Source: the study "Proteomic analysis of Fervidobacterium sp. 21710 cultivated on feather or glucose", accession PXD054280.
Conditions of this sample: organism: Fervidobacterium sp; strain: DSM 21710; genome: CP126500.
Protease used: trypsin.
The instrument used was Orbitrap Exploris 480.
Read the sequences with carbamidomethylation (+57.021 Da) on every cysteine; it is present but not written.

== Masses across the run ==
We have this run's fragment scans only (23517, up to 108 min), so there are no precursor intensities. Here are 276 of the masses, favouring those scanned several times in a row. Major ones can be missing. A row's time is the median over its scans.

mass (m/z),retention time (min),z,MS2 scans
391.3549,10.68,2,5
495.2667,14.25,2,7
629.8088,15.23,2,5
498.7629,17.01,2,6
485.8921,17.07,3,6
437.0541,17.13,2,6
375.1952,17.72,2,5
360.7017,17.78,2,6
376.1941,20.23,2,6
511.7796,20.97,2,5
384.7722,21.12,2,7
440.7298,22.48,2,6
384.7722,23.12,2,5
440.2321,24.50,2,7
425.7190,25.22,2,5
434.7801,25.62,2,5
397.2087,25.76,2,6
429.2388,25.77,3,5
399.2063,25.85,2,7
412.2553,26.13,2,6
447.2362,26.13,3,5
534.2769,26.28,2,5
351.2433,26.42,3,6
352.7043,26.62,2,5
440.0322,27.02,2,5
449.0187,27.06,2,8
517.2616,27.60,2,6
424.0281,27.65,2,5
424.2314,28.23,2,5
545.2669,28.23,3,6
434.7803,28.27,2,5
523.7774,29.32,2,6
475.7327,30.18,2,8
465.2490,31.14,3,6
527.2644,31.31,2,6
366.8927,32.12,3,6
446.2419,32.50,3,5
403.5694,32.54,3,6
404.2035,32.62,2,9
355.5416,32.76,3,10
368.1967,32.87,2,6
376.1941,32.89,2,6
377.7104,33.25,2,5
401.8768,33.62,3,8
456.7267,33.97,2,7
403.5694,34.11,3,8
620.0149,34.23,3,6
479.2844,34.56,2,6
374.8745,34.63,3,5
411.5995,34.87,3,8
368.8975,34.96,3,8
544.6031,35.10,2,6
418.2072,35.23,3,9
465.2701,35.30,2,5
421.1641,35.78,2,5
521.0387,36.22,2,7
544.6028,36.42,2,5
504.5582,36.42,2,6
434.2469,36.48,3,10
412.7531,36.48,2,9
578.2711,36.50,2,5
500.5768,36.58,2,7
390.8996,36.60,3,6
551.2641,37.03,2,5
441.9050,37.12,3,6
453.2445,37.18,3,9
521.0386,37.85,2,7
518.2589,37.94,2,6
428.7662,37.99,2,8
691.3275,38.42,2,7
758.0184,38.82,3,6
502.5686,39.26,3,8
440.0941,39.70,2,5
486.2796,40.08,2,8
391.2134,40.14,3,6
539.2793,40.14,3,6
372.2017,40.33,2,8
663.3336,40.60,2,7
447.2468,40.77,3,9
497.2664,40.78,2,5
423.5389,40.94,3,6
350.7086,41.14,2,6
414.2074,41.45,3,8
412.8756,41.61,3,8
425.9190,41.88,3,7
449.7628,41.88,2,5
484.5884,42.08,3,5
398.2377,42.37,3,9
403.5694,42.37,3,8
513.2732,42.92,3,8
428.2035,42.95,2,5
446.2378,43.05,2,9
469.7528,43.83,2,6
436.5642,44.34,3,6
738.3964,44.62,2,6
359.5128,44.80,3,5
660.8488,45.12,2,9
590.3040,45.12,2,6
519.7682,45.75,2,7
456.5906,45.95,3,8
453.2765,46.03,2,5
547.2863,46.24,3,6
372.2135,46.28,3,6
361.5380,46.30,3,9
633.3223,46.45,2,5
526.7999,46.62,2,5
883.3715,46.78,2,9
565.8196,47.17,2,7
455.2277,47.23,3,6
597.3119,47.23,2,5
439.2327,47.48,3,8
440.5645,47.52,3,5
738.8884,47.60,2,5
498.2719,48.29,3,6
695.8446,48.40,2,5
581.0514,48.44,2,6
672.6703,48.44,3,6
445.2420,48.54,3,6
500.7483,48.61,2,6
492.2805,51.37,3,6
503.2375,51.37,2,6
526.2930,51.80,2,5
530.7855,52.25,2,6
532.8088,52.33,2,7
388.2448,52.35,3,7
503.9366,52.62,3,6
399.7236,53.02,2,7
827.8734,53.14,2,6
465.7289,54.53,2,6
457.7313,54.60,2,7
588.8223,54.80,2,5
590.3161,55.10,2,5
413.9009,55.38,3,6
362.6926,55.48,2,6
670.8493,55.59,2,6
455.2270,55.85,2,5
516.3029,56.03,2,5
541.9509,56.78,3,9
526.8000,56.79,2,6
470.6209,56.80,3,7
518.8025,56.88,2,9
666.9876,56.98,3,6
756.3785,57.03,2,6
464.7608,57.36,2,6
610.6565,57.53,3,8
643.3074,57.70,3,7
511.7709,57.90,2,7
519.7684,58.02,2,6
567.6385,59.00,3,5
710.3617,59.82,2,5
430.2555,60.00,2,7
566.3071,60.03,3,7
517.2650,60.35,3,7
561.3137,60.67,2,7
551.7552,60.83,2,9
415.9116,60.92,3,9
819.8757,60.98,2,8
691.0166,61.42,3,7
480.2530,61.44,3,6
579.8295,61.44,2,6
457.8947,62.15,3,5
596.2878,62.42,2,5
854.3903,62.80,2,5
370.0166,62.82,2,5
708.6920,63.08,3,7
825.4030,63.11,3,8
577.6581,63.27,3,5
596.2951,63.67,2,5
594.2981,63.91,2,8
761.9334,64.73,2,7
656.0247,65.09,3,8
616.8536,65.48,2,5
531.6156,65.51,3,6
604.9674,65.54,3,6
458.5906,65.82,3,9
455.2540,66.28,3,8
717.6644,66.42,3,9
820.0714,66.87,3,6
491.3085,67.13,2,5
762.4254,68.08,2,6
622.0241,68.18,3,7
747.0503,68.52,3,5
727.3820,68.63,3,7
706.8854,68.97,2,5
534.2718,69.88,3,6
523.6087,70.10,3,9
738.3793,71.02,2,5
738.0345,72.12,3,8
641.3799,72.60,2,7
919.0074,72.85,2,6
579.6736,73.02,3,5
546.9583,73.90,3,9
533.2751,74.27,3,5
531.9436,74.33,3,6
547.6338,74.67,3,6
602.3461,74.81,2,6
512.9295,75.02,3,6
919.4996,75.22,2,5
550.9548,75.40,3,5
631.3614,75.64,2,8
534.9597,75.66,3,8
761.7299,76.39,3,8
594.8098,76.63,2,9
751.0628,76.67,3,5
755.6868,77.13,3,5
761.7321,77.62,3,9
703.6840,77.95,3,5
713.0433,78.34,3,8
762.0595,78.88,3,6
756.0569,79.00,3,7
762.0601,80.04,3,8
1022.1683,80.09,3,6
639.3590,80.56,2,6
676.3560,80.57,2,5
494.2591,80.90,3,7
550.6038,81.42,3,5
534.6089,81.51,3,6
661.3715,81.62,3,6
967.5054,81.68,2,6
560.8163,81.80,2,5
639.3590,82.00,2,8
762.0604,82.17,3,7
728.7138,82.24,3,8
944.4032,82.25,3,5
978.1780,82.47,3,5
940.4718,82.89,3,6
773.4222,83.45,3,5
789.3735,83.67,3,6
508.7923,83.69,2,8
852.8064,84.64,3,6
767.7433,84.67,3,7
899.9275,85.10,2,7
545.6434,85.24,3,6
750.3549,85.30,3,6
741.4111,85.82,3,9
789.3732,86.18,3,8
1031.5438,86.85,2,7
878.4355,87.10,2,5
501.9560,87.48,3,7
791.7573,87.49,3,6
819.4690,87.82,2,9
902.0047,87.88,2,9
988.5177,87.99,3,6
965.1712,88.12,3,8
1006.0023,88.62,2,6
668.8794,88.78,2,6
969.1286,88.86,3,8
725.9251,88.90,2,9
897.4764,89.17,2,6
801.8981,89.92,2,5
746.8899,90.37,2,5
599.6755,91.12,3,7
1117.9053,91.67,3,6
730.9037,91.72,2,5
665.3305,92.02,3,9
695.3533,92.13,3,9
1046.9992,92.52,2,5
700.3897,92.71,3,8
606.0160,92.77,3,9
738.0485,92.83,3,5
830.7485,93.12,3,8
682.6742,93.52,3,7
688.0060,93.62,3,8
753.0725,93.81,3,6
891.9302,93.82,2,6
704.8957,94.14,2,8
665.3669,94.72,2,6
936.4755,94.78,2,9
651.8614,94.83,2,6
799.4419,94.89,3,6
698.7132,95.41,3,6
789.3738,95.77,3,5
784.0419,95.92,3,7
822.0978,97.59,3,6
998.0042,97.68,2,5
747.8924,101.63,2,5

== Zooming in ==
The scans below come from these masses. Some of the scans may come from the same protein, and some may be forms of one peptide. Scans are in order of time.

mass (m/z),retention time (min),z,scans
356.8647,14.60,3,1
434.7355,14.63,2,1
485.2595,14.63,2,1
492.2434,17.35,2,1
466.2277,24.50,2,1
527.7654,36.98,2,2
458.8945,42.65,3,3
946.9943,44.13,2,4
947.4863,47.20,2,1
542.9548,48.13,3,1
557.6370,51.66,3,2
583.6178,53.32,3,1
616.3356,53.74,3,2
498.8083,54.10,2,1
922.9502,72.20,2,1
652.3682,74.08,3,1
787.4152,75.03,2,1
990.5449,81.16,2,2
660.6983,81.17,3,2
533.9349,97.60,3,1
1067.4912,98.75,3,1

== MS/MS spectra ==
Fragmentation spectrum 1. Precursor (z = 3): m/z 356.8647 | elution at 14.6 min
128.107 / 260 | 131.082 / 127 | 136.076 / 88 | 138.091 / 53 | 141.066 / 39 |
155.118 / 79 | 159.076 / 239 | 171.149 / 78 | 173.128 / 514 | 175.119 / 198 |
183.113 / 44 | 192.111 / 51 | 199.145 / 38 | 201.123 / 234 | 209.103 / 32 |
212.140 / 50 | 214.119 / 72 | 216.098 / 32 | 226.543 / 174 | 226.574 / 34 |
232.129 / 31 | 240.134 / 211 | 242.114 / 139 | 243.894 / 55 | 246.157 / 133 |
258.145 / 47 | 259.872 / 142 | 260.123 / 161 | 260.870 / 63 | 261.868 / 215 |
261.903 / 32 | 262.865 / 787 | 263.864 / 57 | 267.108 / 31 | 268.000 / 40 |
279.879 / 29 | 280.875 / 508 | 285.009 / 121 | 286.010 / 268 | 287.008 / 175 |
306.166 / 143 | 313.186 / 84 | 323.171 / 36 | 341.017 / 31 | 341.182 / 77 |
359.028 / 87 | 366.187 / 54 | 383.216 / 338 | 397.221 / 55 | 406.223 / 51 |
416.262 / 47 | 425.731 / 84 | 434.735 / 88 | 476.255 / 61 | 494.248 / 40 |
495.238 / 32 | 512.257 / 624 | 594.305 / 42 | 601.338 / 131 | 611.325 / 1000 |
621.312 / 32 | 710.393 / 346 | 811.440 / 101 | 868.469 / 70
Peptide: VTGTVVEHAR (high, 99%)
Peak annotations:
175.119 y1
246.157 y2
383.216 y3
192.111 y3^2
512.257 y4
611.325 y5
306.166 y5^2
710.393 y6
811.440 y7
406.223 y7^2
868.469 y8
434.735 y8^2
201.123 b2
258.145 b3
366.187 y3-NH3
494.248 y4-H2O
397.221 y7-H2O^2
425.731 y8-H2O^2
476.255 y9-H2O^2
183.113 b2-H2O
240.134 b3-H2O
341.182 b4-H2O
173.128 a2
131.082 internal TG-CO
141.066 internal TG-H2O
159.076 internal TG
171.149 internal VV-CO
199.145 internal VV
209.103 internal HA
242.114 internal TGT-H2O
260.123 internal TGT
267.108 internal EH

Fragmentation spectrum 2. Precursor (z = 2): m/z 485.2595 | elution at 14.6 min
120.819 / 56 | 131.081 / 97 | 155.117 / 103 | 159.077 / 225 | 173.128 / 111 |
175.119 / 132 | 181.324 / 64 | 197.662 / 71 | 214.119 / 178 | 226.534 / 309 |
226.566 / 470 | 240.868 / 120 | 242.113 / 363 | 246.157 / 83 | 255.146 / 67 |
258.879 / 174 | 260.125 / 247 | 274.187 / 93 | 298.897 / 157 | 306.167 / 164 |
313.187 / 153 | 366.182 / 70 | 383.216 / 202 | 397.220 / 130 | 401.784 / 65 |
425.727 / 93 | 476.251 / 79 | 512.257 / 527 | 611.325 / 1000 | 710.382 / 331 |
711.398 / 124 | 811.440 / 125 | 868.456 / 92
Relative to scan 1, this peptide measures about 99.07 Da lighter. The peaks in common include scan 1's y1, y2, y3, y4, y5, y5^2, y7 and y8. Moved by the same mass: that scan's b3 to 159.077 (b2 here).
Peptide: TGTVVEHAR (high, 99%)
Peak annotations:
175.119 y1
246.157 y2
383.216 y3
512.257 y4
611.325 y5
306.167 y5^2
811.440 y7
868.456 y8
159.077 b2
260.125 b3
397.220 y7-H2O^2
425.727 y8-H2O^2
242.113 b3-H2O
131.081 a2
476.251 precursor-H2O^2

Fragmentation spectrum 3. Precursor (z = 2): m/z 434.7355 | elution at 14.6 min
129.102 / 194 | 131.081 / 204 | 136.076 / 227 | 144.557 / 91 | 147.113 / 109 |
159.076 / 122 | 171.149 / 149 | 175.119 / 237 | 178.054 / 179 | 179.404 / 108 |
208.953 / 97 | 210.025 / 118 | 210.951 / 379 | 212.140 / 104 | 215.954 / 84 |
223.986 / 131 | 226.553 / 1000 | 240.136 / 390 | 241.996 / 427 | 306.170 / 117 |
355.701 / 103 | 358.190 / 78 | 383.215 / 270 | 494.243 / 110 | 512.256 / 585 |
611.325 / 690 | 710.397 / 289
Compared with scan 2, this peptide measures about 101.05 Da lighter. Recurring here: that scan's y1, y3, y4, y5 and y5^2. Moved by the same mass: that scan's b3 to 159.076 (b2 here), y7 to 710.397 (y6 here).
Peptide: GTVVEHAR (high, 99%)
Peak annotations:
175.119 y1
383.215 y3
512.256 y4
611.325 y5
306.170 y5^2
710.397 y6
355.701 y6^2
159.076 b2
494.243 y4-H2O
240.136 b3-H2O
131.081 a2

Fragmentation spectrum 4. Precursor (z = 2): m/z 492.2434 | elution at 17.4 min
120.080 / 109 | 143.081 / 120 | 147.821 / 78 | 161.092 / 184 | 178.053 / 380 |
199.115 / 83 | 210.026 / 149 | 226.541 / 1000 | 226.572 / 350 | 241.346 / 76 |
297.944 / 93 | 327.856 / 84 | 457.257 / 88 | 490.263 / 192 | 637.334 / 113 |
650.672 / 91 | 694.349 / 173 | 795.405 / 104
Peptide: TSTGFGTGGAK (fairly high, 90%)
Peak annotations:
490.263 y6
637.334 y7
694.349 y8
795.405 y9
161.092 a2
120.080 imm F

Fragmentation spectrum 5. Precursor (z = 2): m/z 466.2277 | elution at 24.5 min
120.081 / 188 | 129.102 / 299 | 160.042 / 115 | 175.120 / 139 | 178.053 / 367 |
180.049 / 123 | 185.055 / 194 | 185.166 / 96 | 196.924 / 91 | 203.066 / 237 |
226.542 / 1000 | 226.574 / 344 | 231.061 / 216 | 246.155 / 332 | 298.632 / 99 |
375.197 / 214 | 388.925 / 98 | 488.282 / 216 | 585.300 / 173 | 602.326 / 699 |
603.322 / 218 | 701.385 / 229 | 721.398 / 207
Peptide: DDVNIEAR (high, 99%)
Peak annotations:
175.120 y1
246.155 y2
375.197 y3
488.282 y4
602.326 y5
701.385 y6
231.061 b2
585.300 y5-NH3
203.066 a2

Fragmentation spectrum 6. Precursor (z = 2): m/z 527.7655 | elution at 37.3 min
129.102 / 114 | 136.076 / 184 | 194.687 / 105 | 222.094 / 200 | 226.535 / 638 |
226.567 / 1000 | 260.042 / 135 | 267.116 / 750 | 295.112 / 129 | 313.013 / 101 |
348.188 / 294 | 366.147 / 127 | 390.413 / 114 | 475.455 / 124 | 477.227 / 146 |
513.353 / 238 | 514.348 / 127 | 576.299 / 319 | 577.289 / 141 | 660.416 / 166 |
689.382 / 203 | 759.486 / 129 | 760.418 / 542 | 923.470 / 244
Peptide: MYAIVESGGK (high, 99%)
Peak annotations:
348.188 y4
477.227 y5
576.299 y6
689.382 y7
760.418 y8
923.470 y9
295.112 b2
366.147 b3
129.102 y1-H2O
267.116 a2
136.076 imm Y

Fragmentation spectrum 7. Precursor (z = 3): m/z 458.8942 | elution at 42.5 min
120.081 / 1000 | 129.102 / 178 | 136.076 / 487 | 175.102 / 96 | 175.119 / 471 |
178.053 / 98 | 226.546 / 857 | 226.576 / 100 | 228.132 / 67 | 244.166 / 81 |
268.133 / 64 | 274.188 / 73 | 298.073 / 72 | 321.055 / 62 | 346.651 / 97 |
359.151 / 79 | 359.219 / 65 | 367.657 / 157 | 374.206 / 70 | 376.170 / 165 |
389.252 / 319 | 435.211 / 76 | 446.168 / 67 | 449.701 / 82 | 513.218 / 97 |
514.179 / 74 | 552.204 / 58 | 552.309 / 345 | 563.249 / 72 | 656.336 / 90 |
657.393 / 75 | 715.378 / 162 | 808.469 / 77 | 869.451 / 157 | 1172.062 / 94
Peptide: FDKDGPYYTLR (high, 99%)
Peak annotations:
175.119 y1
389.252 y3
552.309 y4
715.378 y5
869.451 y7
563.249 b5
120.081 imm F
136.076 imm Y

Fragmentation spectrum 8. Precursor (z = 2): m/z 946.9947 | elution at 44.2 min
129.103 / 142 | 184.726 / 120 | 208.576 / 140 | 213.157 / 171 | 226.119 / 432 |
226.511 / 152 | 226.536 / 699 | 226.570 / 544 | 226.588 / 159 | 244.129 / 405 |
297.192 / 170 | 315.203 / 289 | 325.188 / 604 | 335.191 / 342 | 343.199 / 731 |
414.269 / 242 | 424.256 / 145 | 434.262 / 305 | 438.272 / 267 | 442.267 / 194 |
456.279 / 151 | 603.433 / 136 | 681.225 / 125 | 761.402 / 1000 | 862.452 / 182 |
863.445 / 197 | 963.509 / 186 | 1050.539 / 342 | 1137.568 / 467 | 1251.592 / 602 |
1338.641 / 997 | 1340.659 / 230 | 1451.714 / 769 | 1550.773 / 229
Peptide: VGSVVLSNSSTTPTEVSTK (high, 99%)
Peak annotations:
335.191 y3
434.262 y4
761.402 y7
862.452 y8
963.509 y9
1050.539 y10
1137.568 y11
1251.592 y12
1338.641 y13
1451.714 y14
1550.773 y15
244.129 b3
343.199 b4
442.267 b5
226.119 b3-H2O
325.188 b4-H2O
424.256 b5-H2O
129.103 a2
315.203 a4
414.269 a5

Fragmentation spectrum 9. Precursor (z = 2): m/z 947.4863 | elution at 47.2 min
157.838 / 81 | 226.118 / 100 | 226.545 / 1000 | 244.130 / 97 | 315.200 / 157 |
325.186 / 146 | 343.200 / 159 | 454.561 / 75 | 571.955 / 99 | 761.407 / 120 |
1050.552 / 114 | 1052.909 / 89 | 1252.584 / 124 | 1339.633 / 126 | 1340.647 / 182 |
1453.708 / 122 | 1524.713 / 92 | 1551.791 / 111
Relative to scan 8, the neutral mass is about 0.98 Da heavier. Shared peaks include that scan's b3, b4, y7 and y10. Moved by the same mass: scan 8's y12 to 1252.584, y13 to 1339.633.
Peptide: VGSVVLSN[Deamidated]SSTTPTEVSTK (fairly high, 85%)
Peak annotations:
761.407 y7
1050.552 y10
1252.584 y12
1339.633 y13
1551.791 y15
244.130 b3
343.200 b4
226.118 b3-H2O
325.186 b4-H2O
1340.647 y13 M+1

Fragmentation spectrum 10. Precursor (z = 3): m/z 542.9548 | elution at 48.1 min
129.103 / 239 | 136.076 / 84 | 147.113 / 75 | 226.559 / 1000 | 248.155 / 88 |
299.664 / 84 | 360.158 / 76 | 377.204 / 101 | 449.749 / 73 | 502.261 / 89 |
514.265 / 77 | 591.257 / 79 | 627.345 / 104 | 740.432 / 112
Peptide: [Gln->pyro-Glu]-QYKVEAGQLLHTEK (fairly high, 90%)
Peak annotations:
147.113 y1
377.204 y3
514.265 y4
627.345 y5
740.432 y6
502.261 b4
129.103 y1-H2O
136.076 imm Y

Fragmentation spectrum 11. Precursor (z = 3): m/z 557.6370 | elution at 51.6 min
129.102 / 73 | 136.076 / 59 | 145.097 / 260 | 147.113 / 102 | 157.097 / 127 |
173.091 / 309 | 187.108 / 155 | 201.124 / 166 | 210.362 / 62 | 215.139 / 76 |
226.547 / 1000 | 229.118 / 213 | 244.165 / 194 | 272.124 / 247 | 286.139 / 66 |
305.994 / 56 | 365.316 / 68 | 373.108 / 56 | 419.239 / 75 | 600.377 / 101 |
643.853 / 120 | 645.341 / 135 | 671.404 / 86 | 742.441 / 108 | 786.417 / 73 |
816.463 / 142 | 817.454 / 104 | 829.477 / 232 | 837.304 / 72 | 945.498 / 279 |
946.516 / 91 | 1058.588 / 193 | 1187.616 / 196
Peptide: VGDIVEIEESRPLSK (high, 99%)
Peak annotations:
147.113 y1
600.377 y5
816.463 y7
945.498 y8
1058.588 y9
1187.616 y10
643.853 y11^2
786.417 y14^2
157.097 b2
272.124 b3
129.102 a2
286.139 internal GDI

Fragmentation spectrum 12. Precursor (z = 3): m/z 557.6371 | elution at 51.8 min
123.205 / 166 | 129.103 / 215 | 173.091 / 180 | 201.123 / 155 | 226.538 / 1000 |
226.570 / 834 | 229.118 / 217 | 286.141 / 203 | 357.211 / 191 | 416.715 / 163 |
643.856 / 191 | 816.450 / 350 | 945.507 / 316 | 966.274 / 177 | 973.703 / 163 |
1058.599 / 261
The same precursor as scan 11 and at about the same time. Recurring here: scan 11's y7, y8, y9 and y11^2.
Peptide: VGDIVEIEESRPLSK (fairly high, 90%)
Peak annotations:
816.450 y7
945.507 y8
1058.599 y9
643.856 y11^2
129.103 a2
286.141 internal GDI

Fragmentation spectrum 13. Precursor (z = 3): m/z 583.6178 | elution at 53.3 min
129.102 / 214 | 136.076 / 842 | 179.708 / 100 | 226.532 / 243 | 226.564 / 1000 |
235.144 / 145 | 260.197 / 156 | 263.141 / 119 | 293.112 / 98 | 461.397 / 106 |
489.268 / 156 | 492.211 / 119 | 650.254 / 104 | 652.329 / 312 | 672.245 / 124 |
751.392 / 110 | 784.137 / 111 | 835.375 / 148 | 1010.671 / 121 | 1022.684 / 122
Peptide: LKEGDYEYVYNDIK (fairly high, 90%)
Peak annotations:
260.197 y2
489.268 y4
652.329 y5
751.392 y6
835.375 b7
129.102 y1-H2O
263.141 b5-H2O^2
293.112 internal YE
492.211 internal VYND
136.076 imm Y

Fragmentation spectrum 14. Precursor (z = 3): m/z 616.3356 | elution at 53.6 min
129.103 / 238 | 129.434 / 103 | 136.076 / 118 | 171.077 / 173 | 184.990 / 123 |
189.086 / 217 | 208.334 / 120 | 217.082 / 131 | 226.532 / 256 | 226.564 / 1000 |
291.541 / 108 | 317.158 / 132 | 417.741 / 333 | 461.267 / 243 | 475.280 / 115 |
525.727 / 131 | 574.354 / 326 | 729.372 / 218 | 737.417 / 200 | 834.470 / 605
Peptide: TDDGKVLVGQPYLTNVK (fairly high, 90%)
Peak annotations:
461.267 y4
574.354 y5
737.417 y6
834.470 y7
417.741 y7^2
217.082 b2
729.372 b7
129.103 y1-H2O
189.086 a2
136.076 imm Y

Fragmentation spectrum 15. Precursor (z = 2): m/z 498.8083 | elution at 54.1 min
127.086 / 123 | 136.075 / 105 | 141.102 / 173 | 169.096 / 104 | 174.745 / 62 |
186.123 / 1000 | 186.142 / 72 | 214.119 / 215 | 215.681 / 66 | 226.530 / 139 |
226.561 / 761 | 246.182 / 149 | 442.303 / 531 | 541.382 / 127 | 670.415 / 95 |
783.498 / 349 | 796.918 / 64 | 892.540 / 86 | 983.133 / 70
Peptide: unknown

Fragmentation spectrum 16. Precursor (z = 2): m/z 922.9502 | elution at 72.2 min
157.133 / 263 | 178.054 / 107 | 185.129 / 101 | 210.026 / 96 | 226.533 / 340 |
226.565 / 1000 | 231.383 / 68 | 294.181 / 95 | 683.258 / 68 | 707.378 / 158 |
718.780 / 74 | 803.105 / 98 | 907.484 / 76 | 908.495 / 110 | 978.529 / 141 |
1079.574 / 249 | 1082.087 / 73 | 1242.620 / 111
Peptide: AIDDTSYTATVGNIEFK (fairly high, 90%)
Peak annotations:
294.181 y2
707.378 y6
907.484 y8
978.529 y9
1079.574 y10
1242.620 y11
185.129 b2
157.133 a2

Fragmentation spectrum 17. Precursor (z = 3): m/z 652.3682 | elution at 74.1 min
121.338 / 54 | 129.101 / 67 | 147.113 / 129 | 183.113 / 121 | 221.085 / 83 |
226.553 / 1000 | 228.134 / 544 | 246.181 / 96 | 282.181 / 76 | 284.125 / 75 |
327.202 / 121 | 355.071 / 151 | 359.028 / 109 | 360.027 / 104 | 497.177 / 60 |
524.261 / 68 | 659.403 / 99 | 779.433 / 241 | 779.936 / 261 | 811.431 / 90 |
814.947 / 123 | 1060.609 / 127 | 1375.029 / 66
Peptide: LNVAPGETIELDKVVMVK (fairly high, 90%)
Peak annotations:
147.113 y1
246.181 y2
1060.609 y9
779.433 y14^2
814.947 y15^2
228.134 b2
327.202 b3
129.101 y1-H2O
284.125 internal PGE
779.936 y14^2 M+1

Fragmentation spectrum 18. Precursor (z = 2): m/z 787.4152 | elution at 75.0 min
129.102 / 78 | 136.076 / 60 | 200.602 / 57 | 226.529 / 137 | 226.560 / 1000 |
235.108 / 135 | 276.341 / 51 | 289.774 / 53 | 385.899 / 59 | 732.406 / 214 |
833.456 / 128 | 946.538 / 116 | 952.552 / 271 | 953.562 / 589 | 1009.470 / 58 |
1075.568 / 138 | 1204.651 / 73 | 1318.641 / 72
Peptide: GVVNEELTPEIAFR (fairly high, 90%)
Peak annotations:
732.406 y6
833.456 y7
946.538 y8
1075.568 y9
129.102 a2

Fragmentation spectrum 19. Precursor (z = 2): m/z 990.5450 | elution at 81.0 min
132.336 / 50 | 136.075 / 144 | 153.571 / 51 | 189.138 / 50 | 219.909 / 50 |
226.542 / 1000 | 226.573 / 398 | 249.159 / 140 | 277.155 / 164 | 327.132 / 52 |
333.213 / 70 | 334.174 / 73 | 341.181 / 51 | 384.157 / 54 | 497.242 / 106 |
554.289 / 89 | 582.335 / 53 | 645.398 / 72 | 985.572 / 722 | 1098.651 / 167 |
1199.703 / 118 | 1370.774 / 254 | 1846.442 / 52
Peptide: LYYGIGNTLPSGVNVVSVK (fairly high, 90%)
Peak annotations:
333.213 y3
645.398 y6
985.572 y10
1098.651 y11
1199.703 y12
1370.774 y14
277.155 b2
497.242 b4
249.159 a2
327.132 internal YY
341.181 internal PSGV
384.157 internal YYG
136.075 imm Y

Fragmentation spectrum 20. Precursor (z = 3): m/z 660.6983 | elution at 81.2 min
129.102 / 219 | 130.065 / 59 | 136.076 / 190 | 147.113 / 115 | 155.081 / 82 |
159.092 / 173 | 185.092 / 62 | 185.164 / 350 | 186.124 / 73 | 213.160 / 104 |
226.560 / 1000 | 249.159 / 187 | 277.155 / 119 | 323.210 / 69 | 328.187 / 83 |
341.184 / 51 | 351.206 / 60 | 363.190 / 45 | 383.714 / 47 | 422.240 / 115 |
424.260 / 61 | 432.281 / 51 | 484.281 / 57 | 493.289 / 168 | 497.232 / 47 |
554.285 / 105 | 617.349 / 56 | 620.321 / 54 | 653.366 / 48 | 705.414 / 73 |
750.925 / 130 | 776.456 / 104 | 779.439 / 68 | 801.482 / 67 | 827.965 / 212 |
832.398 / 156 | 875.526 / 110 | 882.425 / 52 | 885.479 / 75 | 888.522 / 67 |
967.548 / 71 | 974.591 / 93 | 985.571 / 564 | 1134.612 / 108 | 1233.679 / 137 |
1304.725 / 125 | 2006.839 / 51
Same neutral mass as scan 19, in a different charge state and at about the same time. Recurring here: that scan's b2, b4 and y10.
Peptide: LYYGIGNTLPSGVNVVSVK (fairly high, 90%)
Peak annotations:
147.113 y1
432.281 y4
801.482 y8
888.522 y9
985.571 y10
493.289 y10^2
277.155 b2
497.232 b4
882.425 b8
129.102 y1-H2O
967.548 y10-H2O
484.281 y10-H2O^2
249.159 a2
341.184 internal PSGV
136.076 imm Y

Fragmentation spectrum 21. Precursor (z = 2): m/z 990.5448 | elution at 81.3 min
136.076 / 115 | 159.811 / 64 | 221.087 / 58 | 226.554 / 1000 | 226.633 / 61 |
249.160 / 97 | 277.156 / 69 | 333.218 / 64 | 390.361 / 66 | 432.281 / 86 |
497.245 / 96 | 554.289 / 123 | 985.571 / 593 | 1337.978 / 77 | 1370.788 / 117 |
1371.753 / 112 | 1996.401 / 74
The same precursor as scan 19 and at about the same time. Shared peaks include that scan's b2, b4, y3, y10 and y14.
Peptide: LYYGIGNTLPSGVNVVSVK (fairly high, 90%)
Peak annotations:
333.218 y3
432.281 y4
985.571 y10
1370.788 y14
277.156 b2
497.245 b4
249.160 a2
136.076 imm Y

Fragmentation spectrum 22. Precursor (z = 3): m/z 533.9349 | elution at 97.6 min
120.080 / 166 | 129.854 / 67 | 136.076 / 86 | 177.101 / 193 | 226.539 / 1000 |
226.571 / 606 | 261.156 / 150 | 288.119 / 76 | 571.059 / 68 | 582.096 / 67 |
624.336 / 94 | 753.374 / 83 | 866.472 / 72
Peptide: GFELSEAIESYLNK (fairly high, 90%)
Peak annotations:
261.156 y2
624.336 y5
753.374 y6
866.472 y7
177.101 a2
288.119 internal SEA
120.080 imm F
136.076 imm Y

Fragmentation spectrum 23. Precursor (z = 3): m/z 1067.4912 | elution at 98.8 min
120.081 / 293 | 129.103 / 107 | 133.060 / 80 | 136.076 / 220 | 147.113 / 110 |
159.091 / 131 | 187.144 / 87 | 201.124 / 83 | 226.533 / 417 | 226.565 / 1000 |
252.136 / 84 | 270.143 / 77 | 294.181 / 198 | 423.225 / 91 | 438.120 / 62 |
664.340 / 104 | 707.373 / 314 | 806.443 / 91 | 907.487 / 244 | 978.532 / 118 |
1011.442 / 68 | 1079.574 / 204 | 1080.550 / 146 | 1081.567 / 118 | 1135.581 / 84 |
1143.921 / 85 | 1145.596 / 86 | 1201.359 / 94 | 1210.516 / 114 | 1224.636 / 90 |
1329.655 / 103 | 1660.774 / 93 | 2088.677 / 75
Against scan 16, this peptide measures about 1355.57 Da heavier. The peaks in common include scan 16's y2, y6, y8, y9 and y10.
Peptide: VTWDYDETQAFAIDDTSYTATVGNIEFK (fairly high, 90%)
Peak annotations:
147.113 y1
294.181 y2
423.225 y3
707.373 y6
806.443 y7
907.487 y8
978.532 y9
1079.574 y10
1329.655 y12
1660.774 y15
201.124 b2
129.103 y1-H2O
1224.636 y11-H2O
120.081 imm F
136.076 imm Y
159.091 imm W

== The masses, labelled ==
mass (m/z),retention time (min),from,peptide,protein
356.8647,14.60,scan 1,VTGTVVEHAR,rplU
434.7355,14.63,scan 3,GTVVEHAR,rplU
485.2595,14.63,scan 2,TGTVVEHAR,rplU
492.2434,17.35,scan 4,TSTGFGTGGAK,deoC
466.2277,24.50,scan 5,DDVNIEAR,30S ribosomal protein S30 (A0A172T2E3)
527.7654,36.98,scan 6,MYAIVESGGK,rplU
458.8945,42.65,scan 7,FDKDGPYYTLR,30S ribosomal protein S30 (A0A172T2E3)
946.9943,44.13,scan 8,VGSVVLSNSSTTPTEVSTK,Uncharacterized protein (A0A172T3G0)
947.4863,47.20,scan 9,VGSVVLSN[Deamidated]SSTTPTEVSTK,Uncharacterized protein (A0A172T3G0)
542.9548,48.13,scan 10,[Gln->pyro-Glu]-QYKVEAGQLLHTEK,rplU
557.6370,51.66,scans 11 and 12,VGDIVEIEESRPLSK,rpsQ
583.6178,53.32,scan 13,LKEGDYEYVYNDIK,deoC
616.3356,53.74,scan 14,TDDGKVLVGQPYLTNVK,rplU
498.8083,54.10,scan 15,unknown,-
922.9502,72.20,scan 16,AIDDTSYTATVGNIEFK,Uncharacterized protein (A0A172T3G0)
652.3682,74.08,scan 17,LNVAPGETIELDKVVMVK,rplU
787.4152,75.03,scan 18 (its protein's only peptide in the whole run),GVVNEELTPEIAFR,glmM (rests on one peptide)
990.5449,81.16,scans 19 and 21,LYYGIGNTLPSGVNVVSVK,Uncharacterized protein (A0A172T3G0)
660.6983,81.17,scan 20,LYYGIGNTLPSGVNVVSVK,Uncharacterized protein (A0A172T3G0)
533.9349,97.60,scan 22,GFELSEAIESYLNK,30S ribosomal protein S30 (A0A172T2E3)
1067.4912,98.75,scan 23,VTWDYDETQAFAIDDTSYTATVGNIEFK,Uncharacterized protein (A0A172T3G0)

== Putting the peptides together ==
- Scans 1, 2, 3, 6, 10, 14 and 17: 7 peptides of Large ribosomal subunit protein bL21 (rplU, A0A172T1J8, Fervidobacterium pennivorans). These scans cover residues 1-69 of its 105 residues.
- Scans 4 and 13: 2 peptides of Deoxyribose-phosphate aldolase (deoC, A0A172T4C6, Fervidobacterium pennivorans). These scans cover residues 129-142 and 183-193 of its 252 residues.
- Scans 5, 7 and 22: 3 peptides of 30S ribosomal protein S30 (JM64_03410, A0A172T2E3, Fervidobacterium pennivorans). These scans cover residues 9-22 and 38-56 of its 184 residues.
- Scans 8, 9, 16, 19, 20, 21 and 23: 4 peptides of Uncharacterized protein (JM64_05455, A0A172T3G0, Fervidobacterium pennivorans). These scans cover residues 47-74 and 81-118 of its 150 residues.